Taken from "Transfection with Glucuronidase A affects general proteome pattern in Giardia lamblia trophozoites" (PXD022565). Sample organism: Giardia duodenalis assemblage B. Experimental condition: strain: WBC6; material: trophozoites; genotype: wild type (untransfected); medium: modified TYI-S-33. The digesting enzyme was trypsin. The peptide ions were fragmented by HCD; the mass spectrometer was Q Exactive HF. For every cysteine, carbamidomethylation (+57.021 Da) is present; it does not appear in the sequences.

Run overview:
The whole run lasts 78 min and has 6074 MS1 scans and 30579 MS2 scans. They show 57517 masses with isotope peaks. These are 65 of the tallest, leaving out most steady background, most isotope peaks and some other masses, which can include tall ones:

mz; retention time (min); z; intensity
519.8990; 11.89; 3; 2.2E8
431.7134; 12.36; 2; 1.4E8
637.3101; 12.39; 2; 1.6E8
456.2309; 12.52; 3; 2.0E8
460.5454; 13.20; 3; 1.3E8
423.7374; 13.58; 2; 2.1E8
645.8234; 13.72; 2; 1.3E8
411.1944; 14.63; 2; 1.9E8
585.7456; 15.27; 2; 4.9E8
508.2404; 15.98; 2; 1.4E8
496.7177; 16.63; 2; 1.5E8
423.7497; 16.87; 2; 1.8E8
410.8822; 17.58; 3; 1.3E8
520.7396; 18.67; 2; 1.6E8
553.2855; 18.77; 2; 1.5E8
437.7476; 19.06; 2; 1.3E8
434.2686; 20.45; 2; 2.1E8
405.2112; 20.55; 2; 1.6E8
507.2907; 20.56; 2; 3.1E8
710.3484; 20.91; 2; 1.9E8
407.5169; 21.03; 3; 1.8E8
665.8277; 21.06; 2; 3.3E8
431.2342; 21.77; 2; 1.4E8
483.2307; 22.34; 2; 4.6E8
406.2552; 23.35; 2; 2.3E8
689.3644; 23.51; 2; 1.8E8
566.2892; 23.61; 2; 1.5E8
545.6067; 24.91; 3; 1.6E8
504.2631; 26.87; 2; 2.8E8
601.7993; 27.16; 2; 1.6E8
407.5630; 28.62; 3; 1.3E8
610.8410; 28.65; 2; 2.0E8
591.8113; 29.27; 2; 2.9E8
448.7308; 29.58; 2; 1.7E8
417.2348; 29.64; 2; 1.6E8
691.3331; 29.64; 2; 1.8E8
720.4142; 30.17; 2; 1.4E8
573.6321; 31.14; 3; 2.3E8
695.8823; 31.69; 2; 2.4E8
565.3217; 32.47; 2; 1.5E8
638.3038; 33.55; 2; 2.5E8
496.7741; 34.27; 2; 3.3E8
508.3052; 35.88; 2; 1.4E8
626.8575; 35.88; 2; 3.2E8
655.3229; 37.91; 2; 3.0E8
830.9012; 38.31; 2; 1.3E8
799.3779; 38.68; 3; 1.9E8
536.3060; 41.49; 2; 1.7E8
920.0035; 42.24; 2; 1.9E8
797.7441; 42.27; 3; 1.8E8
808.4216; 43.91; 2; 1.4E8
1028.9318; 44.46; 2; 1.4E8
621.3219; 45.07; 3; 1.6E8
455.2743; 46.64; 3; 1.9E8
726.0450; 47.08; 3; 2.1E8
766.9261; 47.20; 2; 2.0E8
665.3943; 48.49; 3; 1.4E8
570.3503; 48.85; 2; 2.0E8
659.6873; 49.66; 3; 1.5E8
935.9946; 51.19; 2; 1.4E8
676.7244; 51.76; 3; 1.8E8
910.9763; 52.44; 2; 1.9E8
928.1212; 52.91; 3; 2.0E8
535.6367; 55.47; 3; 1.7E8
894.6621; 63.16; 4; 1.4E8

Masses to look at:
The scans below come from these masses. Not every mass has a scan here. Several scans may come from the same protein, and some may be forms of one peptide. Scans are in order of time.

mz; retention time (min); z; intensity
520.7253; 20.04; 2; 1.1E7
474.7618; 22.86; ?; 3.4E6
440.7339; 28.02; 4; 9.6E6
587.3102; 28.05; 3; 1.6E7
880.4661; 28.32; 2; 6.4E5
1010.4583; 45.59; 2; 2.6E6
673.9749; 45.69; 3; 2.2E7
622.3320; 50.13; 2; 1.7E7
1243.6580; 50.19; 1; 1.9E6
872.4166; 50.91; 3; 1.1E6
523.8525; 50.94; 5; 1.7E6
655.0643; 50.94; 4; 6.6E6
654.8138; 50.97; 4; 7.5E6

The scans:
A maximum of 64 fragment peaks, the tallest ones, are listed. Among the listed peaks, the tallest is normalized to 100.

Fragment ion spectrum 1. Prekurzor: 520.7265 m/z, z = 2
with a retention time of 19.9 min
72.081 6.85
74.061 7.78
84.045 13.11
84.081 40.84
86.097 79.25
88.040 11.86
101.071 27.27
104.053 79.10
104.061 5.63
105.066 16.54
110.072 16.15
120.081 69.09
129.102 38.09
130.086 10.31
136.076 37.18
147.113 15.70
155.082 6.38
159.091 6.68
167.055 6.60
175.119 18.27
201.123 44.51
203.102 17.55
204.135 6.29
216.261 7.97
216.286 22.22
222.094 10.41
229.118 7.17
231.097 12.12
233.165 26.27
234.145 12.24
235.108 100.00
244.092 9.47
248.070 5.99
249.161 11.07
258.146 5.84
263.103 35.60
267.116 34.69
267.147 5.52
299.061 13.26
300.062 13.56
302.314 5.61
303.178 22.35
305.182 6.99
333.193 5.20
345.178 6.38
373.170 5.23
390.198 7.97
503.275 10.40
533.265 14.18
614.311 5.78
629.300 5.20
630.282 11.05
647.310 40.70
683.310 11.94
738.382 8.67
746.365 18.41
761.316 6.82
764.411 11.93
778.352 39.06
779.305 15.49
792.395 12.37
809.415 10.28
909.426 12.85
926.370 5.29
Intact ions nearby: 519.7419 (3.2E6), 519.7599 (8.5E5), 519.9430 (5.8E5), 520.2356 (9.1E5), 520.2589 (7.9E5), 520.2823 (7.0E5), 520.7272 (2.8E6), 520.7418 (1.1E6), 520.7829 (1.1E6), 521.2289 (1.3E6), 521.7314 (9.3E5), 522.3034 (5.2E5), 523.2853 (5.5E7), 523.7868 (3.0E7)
Fragment annotation:
175.119,y1
303.178,y2
533.265,y4
647.310,y5
778.352,y6
263.103,b2
629.300,y5-H2O
630.282,y5-NH3
88.040,a1
235.108,a2
74.061,imm T
84.045,imm E-H2O
101.071,imm Q
104.053,imm M
120.081,imm F
Leading candidate: DFMNTEQR, probability 0.99
Protein: pyruvate dehydrogenase (NADP(+)) (QR46_1528, A0A132NWP1)

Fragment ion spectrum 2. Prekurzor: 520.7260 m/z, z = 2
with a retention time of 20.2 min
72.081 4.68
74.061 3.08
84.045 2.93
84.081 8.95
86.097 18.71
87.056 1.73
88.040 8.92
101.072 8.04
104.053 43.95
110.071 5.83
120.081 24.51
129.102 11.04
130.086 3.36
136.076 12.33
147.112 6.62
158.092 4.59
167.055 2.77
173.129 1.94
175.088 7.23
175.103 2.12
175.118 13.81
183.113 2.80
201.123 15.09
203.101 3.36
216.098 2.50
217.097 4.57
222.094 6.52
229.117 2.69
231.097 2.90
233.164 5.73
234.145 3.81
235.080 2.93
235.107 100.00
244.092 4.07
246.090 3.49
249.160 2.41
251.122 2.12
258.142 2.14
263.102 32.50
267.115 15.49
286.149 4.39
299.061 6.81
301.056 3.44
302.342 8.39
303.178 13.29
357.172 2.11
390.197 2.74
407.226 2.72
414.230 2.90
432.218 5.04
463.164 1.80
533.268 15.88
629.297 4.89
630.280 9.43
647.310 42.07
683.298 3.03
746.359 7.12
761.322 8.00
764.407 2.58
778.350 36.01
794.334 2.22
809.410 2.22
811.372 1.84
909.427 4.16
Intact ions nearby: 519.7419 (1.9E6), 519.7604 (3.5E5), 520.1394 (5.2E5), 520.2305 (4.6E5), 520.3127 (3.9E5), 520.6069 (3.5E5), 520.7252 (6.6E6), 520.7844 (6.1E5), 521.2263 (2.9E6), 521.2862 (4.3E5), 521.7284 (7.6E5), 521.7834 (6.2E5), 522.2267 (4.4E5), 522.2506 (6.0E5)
The same precursor as scan 1 and at about the same time. Shared peaks include scan 1's b2, y1, y2, y4, y5 and y6.
Fragment annotation:
175.118,y1
303.178,y2
432.218,y3
533.268,y4
647.310,y5
778.350,y6
263.102,b2
158.092,y1-NH3
286.149,y2-NH3
629.297,y5-H2O
630.280,y5-NH3
761.322,y6-NH3
88.040,a1
235.107,a2
203.101,internal TE-CO
216.098,internal NT
231.097,internal TE
246.090,internal MN
74.061,imm T
84.045,imm E-H2O
87.056,imm N
101.072,imm Q
104.053,imm M
120.081,imm F
Leading candidate: DFMNTEQR, probability 0.99
Protein: pyruvate dehydrogenase (NADP(+)) (QR46_1528, A0A132NWP1)

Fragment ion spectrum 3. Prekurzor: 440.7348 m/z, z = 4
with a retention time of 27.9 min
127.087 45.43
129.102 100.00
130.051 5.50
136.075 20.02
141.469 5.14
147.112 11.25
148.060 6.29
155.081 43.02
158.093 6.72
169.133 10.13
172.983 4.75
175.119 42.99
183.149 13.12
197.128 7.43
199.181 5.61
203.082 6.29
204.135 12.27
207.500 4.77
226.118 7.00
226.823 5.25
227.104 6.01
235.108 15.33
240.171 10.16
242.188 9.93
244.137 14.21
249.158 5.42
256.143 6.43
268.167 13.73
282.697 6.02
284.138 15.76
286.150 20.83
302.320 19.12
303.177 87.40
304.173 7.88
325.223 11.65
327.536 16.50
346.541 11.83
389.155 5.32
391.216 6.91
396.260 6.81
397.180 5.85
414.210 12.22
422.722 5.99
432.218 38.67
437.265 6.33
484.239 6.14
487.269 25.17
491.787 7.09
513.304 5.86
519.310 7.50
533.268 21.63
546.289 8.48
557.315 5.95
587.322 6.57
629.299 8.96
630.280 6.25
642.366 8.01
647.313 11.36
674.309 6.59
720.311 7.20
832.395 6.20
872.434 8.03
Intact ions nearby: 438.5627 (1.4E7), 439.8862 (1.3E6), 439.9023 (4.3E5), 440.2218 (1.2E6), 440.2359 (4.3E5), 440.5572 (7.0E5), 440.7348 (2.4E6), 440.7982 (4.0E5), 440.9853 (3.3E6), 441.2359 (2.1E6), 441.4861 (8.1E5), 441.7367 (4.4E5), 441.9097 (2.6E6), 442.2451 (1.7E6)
Against scan 1, this peptide measures about 719.47 Da heavier. The peaks in common include scan 1's y1, y2, y4 and y5.
Fragment annotation:
175.119,y1
303.177,y2
432.218,y3
533.268,y4
647.313,y5
155.081,b2
268.167,b3
396.260,b4
491.787,b9^2
557.315,b10^2
158.093,y1-NH3
286.150,y2-NH3
414.210,y3-H2O
629.299,y5-H2O
630.280,y5-NH3
674.309,y11-NH3^2
127.087,a2
240.171,a3
169.133,internal PV-CO
197.128,internal PV
242.188,internal IK
325.223,internal KPV
587.322,internal PVKDF
Leading candidate: GPIKPVKDFMNTEQR, probability 0.99
Protein: pyruvate dehydrogenase (NADP(+)) (QR46_1528, A0A132NWP1)

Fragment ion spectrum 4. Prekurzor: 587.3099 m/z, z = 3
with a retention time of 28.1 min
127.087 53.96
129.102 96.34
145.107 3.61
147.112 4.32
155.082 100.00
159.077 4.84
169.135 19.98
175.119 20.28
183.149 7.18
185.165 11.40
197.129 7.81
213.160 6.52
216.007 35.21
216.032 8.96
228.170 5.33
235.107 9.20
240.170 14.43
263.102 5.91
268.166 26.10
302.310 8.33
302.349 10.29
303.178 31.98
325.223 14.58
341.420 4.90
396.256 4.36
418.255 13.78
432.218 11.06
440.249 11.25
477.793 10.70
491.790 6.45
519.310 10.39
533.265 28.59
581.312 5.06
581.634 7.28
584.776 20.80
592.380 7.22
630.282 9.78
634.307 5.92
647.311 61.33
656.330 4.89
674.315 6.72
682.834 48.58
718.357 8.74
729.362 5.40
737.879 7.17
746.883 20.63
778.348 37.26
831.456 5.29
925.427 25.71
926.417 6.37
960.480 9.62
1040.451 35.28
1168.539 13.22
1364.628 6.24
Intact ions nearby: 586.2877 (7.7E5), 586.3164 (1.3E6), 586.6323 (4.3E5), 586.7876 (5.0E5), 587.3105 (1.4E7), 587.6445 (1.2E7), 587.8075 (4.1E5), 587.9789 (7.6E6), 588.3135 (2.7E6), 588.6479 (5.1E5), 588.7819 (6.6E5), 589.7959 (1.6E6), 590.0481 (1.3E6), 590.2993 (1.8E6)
The same neutral mass as scan 3, in a different charge state and at about the same time. The peaks in common include scan 3's b3, b4, b9^2, y1, y2, y3, y4 and y5.
Fragment annotation:
175.119,y1
303.178,y2
432.218,y3
533.265,y4
647.311,y5
778.348,y6
925.427,y7
1040.451,y8
1168.539,y9
584.776,y9^2
634.307,y10^2
682.834,y11^2
746.883,y12^2
155.082,b2
268.166,b3
396.256,b4
592.380,b6
418.255,b8^2
491.790,b9^2
630.282,y5-NH3
674.315,y11-NH3^2
737.879,y12-H2O^2
656.330,b12-NH3^2
127.087,a2
240.170,a3
581.312,p-H2O^3
581.634,p-NH3^3
169.135,internal PV-CO
197.129,internal PV
228.170,internal VK
235.107,internal DF-CO
263.102,internal DF
325.223,internal KPV
440.249,internal PVKD
718.357,internal PVKDFM
Leading candidate: GPIKPVKDFMNTEQR, probability 0.99
Protein: pyruvate dehydrogenase (NADP(+)) (QR46_1528, A0A132NWP1)

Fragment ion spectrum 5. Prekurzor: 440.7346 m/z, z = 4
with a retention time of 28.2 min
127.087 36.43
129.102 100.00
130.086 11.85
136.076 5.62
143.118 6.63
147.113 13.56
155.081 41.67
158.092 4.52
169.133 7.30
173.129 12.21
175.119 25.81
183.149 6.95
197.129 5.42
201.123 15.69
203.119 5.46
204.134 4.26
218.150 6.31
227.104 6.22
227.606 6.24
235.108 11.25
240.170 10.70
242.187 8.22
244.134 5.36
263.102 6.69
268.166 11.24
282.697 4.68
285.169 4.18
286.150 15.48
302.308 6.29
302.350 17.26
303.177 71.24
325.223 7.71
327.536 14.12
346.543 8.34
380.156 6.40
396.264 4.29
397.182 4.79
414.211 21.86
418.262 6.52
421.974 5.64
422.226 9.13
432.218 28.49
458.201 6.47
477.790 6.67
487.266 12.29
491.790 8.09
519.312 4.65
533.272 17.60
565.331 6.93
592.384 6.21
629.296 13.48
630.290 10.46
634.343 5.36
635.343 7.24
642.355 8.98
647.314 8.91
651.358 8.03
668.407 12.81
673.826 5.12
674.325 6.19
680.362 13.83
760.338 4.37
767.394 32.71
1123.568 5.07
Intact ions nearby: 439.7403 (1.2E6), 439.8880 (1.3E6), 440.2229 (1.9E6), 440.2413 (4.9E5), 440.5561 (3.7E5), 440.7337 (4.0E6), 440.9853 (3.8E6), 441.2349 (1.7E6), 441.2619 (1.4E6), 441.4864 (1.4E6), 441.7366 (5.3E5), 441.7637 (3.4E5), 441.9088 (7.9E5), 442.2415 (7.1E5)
The same precursor as scan 3 and at about the same time. The peaks in common include that scan's b3, b4, b9^2, y1, y2, y3, y4 and y5.
Fragment annotation:
175.119,y1
303.177,y2
432.218,y3
533.272,y4
647.314,y5
155.081,b2
268.166,b3
396.264,b4
592.384,b6
418.262,b8^2
491.790,b9^2
158.092,y1-NH3
285.169,y2-H2O
286.150,y2-NH3
414.211,y3-H2O
629.296,y5-H2O
630.290,y5-NH3
760.338,y6-H2O
673.826,y11-H2O^2
674.325,y11-NH3^2
127.087,a2
240.170,a3
169.133,internal PV-CO
197.129,internal PV
235.108,internal DF-CO
242.187,internal IK
263.102,internal DF
325.223,internal KPV
Leading candidate: GPIKPVKDFMNTEQR, probability 0.99
Protein: pyruvate dehydrogenase (NADP(+)) (QR46_1528, A0A132NWP1)

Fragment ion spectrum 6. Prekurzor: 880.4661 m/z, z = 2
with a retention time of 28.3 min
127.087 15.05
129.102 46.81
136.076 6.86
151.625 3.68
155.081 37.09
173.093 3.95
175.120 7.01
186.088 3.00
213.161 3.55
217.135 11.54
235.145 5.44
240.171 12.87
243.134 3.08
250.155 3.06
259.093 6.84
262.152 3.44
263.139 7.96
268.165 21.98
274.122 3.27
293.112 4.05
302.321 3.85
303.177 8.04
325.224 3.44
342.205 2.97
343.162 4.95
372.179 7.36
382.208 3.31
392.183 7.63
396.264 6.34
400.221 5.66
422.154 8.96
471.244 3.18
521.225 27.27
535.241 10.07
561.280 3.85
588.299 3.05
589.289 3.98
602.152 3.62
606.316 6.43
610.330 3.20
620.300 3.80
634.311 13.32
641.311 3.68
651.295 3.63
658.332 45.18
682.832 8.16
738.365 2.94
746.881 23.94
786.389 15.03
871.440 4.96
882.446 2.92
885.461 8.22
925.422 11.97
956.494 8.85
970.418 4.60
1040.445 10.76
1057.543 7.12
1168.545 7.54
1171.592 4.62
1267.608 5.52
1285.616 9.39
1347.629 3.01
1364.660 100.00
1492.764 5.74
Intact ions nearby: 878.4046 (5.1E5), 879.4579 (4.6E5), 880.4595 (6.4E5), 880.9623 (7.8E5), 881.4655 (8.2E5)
The same neutral mass as scan 3, in a different charge state and at about the same time. Recurring here: that scan's b2, b3, b4, y1 and y2.
Fragment annotation:
175.120,y1
303.177,y2
925.422,y7
1040.445,y8
1168.545,y9
1267.608,y10
634.311,y10^2
1364.660,y11
682.832,y11^2
1492.764,y12
746.881,y12^2
155.081,b2
268.165,b3
396.264,b4
1347.629,y11-NH3
738.365,y12-NH3^2
250.155,b3-H2O
127.087,a2
240.171,a3
871.440,p-H2O^2
325.224,internal KPV
Leading candidate: GPIKPVKDFMNTEQR, probability 0.90
Protein: pyruvate dehydrogenase (NADP(+)) (QR46_1528, A0A132NWP1)

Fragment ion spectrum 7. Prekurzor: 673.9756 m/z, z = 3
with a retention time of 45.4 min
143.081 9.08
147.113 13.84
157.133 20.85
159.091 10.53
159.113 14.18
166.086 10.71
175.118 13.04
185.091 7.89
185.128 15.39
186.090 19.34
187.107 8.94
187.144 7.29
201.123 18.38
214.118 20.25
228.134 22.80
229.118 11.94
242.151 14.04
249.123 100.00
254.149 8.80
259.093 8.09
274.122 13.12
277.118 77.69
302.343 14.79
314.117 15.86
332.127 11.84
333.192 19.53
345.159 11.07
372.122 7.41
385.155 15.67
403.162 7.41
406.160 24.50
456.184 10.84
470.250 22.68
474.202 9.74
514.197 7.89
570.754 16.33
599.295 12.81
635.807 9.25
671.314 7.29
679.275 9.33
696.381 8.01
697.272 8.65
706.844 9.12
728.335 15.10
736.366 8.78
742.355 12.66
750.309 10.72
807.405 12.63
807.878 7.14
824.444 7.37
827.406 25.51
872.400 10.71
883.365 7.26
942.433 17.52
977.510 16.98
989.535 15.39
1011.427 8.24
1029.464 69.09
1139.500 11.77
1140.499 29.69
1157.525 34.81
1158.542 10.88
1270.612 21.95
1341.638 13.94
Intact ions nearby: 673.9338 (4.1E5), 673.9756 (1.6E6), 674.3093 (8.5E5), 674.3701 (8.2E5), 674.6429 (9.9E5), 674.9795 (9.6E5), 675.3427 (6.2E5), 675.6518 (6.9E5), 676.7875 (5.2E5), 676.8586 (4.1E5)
Fragment annotation:
147.113,y1
333.192,y2
470.250,y3
599.295,y4
728.335,y5
827.406,y6
942.433,y7
1029.464,y8
1157.525,y9
1270.612,y10
635.807,y10^2
1341.638,y11
671.314,y11^2
706.844,y12^2
742.355,y13^2
807.878,y14^2
872.400,y15^2
277.118,b2
406.160,b3
679.275,b6
750.309,b7
1139.500,y9-H2O
1140.499,y9-NH3
570.754,y9-NH3^2
249.123,a2
143.081,internal AA
157.133,internal AL-CO
185.128,internal AL
201.123,internal VE-CO
214.118,internal AAA
229.118,internal VE
242.151,internal LQ
259.093,internal EE
274.122,internal MAA
314.117,internal EMA-H2O
332.127,internal EMA
345.159,internal MAAA
403.162,internal EMAA
159.091,imm W
Leading candidate: FEEMAAALQSDVEEHWK, probability 0.99
Protein: pyruvate dehydrogenase (NADP(+)) (QR46_1528, A0A132NWP1)

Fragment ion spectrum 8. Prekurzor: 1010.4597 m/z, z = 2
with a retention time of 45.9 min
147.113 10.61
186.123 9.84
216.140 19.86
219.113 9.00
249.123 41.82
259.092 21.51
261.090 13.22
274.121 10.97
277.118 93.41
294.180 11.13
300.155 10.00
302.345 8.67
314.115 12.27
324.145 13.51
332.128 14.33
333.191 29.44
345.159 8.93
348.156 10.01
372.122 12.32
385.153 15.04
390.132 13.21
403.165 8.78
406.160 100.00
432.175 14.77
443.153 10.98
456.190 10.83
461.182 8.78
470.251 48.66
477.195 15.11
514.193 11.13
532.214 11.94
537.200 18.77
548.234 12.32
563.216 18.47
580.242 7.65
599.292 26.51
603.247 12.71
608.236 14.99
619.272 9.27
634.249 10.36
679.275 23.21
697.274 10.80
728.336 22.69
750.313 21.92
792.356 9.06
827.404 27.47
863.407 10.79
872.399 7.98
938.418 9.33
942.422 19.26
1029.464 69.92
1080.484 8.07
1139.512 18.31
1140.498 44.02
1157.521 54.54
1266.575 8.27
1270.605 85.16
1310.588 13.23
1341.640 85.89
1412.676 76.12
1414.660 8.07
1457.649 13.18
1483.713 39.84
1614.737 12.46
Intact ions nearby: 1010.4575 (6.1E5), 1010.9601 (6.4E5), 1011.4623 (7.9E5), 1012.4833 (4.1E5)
The same neutral mass as scan 7, in a different charge state and at about the same time. Shared peaks include that scan's y5, y6, y7, y8, y9, y10, y11 and y15^2.
Fragment annotation:
147.113,y1
333.191,y2
470.251,y3
599.292,y4
728.336,y5
827.404,y6
942.422,y7
1029.464,y8
1157.521,y9
1270.605,y10
1341.640,y11
1412.676,y12
1483.713,y13
872.399,y15^2
277.118,b2
406.160,b3
537.200,b4
608.236,b5
679.275,b6
750.313,b7
1139.512,y9-H2O
1140.498,y9-NH3
249.123,a2
580.242,a5
259.092,internal EE
261.090,internal EM
274.121,internal MAA
314.115,internal EMA-H2O
324.145,internal HW
332.128,internal EMA
345.159,internal MAAA
372.122,internal EEM-H2O
390.132,internal EEM
403.165,internal EMAA
Leading candidate: FEEMAAALQSDVEEHWK, probability 0.99
Protein: pyruvate dehydrogenase (NADP(+)) (QR46_1528, A0A132NWP1)

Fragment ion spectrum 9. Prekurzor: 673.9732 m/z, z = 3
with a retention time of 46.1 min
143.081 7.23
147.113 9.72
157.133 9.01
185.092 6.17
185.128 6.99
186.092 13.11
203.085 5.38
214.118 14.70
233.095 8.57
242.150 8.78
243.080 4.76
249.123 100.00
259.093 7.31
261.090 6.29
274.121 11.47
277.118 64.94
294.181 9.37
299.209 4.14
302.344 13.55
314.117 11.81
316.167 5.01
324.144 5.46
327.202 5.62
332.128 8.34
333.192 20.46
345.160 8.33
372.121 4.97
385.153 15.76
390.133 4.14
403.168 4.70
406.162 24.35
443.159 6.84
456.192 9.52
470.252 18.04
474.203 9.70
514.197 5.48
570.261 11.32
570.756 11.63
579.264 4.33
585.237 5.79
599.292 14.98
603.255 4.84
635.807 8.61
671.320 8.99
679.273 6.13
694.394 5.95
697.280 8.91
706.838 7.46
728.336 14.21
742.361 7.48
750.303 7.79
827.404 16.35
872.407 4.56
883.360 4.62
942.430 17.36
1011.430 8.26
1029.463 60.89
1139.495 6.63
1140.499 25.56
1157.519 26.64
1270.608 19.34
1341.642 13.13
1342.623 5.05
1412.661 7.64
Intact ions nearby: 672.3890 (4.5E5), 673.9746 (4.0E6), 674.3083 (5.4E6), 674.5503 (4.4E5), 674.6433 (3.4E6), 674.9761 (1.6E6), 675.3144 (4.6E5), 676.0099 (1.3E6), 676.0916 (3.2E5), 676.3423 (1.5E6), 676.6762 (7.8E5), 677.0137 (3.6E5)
Same neutral mass as scan 8, in a different charge state and at about the same time. The peaks in common include scan 8's y5, y6, y7, y8, y9, y10, y11 and y15^2.
Fragment annotation:
147.113,y1
333.192,y2
470.252,y3
599.292,y4
728.336,y5
827.404,y6
942.430,y7
1029.463,y8
1157.519,y9
579.264,y9^2
1270.608,y10
635.807,y10^2
1341.642,y11
671.320,y11^2
706.838,y12^2
742.361,y13^2
872.407,y15^2
277.118,b2
406.162,b3
679.273,b6
750.303,b7
316.167,y2-NH3
1140.499,y9-NH3
570.261,y9-H2O^2
570.756,y9-NH3^2
249.123,a2
143.081,internal AA
157.133,internal AL-CO
185.128,internal AL
203.085,internal MA
214.118,internal AAA
233.095,internal EM-CO
242.150,internal LQ
243.080,internal EM-H2O
259.093,internal EE
261.090,internal EM
274.121,internal MAA
314.117,internal EMA-H2O
324.144,internal HW
327.202,internal AAAL
332.128,internal EMA
345.160,internal MAAA
372.121,internal EEM-H2O
390.133,internal EEM
Leading candidate: FEEMAAALQSDVEEHWK, probability 0.99
Protein: pyruvate dehydrogenase (NADP(+)) (QR46_1528, A0A132NWP1)

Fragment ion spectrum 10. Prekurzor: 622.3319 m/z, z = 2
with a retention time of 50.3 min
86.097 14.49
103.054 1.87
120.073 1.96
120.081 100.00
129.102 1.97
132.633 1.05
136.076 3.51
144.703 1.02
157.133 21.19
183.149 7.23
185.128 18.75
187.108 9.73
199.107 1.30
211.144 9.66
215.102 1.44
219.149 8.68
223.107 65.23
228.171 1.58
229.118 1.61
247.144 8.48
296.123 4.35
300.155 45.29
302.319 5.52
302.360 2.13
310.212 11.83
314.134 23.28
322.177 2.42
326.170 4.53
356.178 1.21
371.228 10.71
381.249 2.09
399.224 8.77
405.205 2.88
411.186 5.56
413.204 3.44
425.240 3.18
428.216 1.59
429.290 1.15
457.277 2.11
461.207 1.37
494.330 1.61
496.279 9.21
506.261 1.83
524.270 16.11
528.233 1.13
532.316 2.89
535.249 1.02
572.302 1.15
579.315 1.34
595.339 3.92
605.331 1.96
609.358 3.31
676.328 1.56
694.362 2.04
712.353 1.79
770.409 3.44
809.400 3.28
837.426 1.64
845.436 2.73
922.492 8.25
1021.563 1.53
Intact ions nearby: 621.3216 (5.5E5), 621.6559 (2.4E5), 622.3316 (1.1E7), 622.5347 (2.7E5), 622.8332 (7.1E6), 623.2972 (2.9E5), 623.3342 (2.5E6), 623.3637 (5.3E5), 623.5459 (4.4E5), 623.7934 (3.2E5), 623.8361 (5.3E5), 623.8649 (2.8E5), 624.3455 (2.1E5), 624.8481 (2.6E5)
Fragment annotation:
223.107,y2
322.177,y3
532.316,y5
845.436,y8
185.128,b2
300.155,b3
399.224,b4
496.279,b5
712.353,b7
809.400,b8
922.492,b9
1021.563,b10
579.315,b6-H2O
157.133,a2
371.228,a4
183.149,internal PI-CO
187.108,internal DV-CO
199.107,internal PT
211.144,internal PI
215.102,internal DV
219.149,internal VF-CO
229.118,internal ID
247.144,internal VF
296.123,internal PTD-H2O
310.212,internal PIV
314.134,internal PTD
326.170,internal DPI
411.186,internal PTDP
413.204,internal DVPT
425.240,internal IDVP
524.270,internal PTDPI
86.097,imm L/I
120.081,imm F
Leading candidate: AIDVPTDPIVFG, probability 0.99
Protein: pyruvate dehydrogenase (NADP(+)) (QR46_1528, A0A132NWP1)

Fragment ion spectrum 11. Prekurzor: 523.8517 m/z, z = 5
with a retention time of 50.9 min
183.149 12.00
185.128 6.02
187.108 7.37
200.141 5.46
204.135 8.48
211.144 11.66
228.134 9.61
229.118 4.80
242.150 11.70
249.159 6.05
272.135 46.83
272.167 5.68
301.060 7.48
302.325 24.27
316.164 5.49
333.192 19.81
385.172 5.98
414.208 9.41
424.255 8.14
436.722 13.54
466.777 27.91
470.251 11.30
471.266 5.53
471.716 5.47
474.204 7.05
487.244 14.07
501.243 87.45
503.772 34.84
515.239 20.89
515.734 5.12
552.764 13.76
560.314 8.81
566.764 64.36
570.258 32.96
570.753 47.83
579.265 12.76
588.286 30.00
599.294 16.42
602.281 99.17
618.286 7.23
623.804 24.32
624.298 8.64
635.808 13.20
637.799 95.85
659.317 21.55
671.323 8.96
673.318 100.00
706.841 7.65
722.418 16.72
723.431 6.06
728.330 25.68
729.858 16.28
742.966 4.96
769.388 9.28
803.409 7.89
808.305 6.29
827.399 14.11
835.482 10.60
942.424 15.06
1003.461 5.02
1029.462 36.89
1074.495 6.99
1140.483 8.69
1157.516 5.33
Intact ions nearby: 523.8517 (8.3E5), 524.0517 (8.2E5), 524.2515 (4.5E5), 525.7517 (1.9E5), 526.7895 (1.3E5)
Compared with scan 7, the neutral mass is about 595.32 Da heavier. The peaks in common include that scan's y5, y6, y7, y8, y9, y10^2, y11^2 and y12^2.
Fragment annotation:
333.192,y2
470.251,y3
599.294,y4
728.330,y5
827.399,y6
414.208,y6^2
942.424,y7
471.716,y7^2
1029.462,y8
515.239,y8^2
1157.516,y9
579.265,y9^2
635.808,y10^2
671.323,y11^2
706.841,y12^2
272.135,b2
436.722,b7^2
501.243,b8^2
566.764,b9^2
602.281,b10^2
637.799,b11^2
673.318,b12^2
729.858,b13^2
316.164,y2-NH3
1140.483,y9-NH3
570.258,y9-H2O^2
570.753,y9-NH3^2
185.128,internal AL
229.118,internal VE
242.150,internal LQ
Leading candidate: RDPARFEEMAAALQSDVEEHWK, probability 0.99
Protein: pyruvate dehydrogenase (NADP(+)) (QR46_1528, A0A132NWP1)

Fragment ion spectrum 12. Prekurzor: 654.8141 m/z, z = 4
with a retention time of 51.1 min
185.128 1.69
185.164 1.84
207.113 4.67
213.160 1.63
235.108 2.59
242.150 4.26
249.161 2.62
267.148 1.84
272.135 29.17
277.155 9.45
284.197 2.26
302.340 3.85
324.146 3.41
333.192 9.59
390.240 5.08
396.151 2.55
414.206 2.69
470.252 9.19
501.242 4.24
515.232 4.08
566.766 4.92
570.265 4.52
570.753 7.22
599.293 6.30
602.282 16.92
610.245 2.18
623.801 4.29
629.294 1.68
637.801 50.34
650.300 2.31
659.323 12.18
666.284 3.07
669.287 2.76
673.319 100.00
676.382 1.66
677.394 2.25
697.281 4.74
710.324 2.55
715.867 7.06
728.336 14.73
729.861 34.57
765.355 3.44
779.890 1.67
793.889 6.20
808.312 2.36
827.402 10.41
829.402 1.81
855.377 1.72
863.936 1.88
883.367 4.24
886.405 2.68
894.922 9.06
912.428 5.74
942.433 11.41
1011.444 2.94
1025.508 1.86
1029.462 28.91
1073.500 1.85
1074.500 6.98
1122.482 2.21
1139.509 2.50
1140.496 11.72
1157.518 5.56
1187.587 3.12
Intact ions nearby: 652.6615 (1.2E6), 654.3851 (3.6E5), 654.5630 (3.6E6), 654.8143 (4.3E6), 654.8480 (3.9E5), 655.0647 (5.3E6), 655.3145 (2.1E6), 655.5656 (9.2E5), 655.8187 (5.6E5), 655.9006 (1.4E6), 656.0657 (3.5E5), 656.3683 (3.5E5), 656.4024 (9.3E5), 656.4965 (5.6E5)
Fragment annotation:
333.192,y2
470.252,y3
599.293,y4
728.336,y5
827.402,y6
414.206,y6^2
942.433,y7
1029.462,y8
515.232,y8^2
1157.518,y9
272.135,b2
501.242,b8^2
566.766,b9^2
602.282,b10^2
637.801,b11^2
673.319,b12^2
729.861,b13^2
793.889,b14^2
894.922,b16^2
1073.500,b19^2
710.324,y5-H2O
1011.444,y8-H2O
1139.509,y9-H2O
1140.496,y9-NH3
570.265,y9-H2O^2
570.753,y9-NH3^2
886.405,b16-NH3^2
650.300,p-NH3^4
185.128,internal AL
242.150,internal LQ
324.146,internal HW
396.151,internal EEH
Leading candidate: RDPARFEEMAAALQSDVEEHWK selected as M+1, probability 0.99
Protein: pyruvate dehydrogenase (NADP(+)) (QR46_1528, A0A132NWP1)

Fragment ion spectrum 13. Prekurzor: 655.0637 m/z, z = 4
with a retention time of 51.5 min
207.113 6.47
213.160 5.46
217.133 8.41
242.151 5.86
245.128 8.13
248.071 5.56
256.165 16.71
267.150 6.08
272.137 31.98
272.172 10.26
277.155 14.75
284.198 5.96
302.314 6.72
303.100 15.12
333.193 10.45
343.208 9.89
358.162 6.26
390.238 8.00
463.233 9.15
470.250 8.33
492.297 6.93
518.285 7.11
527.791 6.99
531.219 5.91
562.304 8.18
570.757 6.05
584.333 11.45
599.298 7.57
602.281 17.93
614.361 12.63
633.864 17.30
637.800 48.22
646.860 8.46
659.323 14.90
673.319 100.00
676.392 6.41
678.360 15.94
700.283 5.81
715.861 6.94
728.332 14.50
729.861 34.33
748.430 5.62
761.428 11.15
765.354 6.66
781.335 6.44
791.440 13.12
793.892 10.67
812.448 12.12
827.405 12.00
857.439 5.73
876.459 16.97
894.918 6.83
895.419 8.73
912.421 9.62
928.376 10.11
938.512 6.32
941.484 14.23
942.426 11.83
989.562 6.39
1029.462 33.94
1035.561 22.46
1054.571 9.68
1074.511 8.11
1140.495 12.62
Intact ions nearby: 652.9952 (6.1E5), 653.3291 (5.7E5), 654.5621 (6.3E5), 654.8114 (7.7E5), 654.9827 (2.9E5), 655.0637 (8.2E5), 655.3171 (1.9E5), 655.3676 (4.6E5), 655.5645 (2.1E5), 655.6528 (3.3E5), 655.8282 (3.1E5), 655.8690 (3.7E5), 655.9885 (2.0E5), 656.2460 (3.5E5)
Fragment annotation:
333.193,y2
470.250,y3
599.298,y4
728.332,y5
827.405,y6
942.426,y7
1029.462,y8
272.137,b2
602.281,b10^2
637.800,b11^2
673.319,b12^2
729.861,b13^2
793.892,b14^2
894.918,b16^2
1140.495,y9-NH3
570.757,y9-NH3^2
242.151,internal LQ
256.165,internal AAL
358.162,internal VEE
895.419,b16^2 iso1
Leading candidate: RDPARFEEMAAALQSDVEEHWK selected as M+2, probability 0.99
Protein: pyruvate dehydrogenase (NADP(+)) (QR46_1528, A0A132NWP1)

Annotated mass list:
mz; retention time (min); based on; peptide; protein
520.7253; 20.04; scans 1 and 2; DFMNTEQR; pyruvate dehydrogenase (NADP(+)) (A0A132NWP1)
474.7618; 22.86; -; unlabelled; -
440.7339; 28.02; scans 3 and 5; GPIKPVKDFMNTEQR; pyruvate dehydrogenase (NADP(+)) (A0A132NWP1)
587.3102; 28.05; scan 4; GPIKPVKDFMNTEQR; pyruvate dehydrogenase (NADP(+)) (A0A132NWP1)
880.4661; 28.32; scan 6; GPIKPVKDFMNTEQR; pyruvate dehydrogenase (NADP(+)) (A0A132NWP1)
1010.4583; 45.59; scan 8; FEEMAAALQSDVEEHWK; pyruvate dehydrogenase (NADP(+)) (A0A132NWP1)
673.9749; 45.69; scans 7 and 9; FEEMAAALQSDVEEHWK; pyruvate dehydrogenase (NADP(+)) (A0A132NWP1)
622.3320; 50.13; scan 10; AIDVPTDPIVFG; pyruvate dehydrogenase (NADP(+)) (A0A132NWP1)
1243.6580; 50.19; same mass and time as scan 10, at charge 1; AIDVPTDPIVFG; pyruvate dehydrogenase (NADP(+)) (A0A132NWP1)
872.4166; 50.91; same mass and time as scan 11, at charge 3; RDPARFEEMAAALQSDVEEHWK; pyruvate dehydrogenase (NADP(+)) (A0A132NWP1)
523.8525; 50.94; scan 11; RDPARFEEMAAALQSDVEEHWK; pyruvate dehydrogenase (NADP(+)) (A0A132NWP1)
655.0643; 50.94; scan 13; RDPARFEEMAAALQSDVEEHWK selected as M+2; pyruvate dehydrogenase (NADP(+)) (A0A132NWP1)
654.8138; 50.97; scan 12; RDPARFEEMAAALQSDVEEHWK selected as M+1; pyruvate dehydrogenase (NADP(+)) (A0A132NWP1)

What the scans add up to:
- Scans 1, 2, 3, 4, 5, 6, 7, 8, 9, 10, 11, 12 and 13: 5 peptides of pyruvate dehydrogenase (NADP(+)) (QR46_1528, A0A132NWP1). These scans cover residues 1193-1207, 1214-1235 and 1242-1253 of its 1253 residues.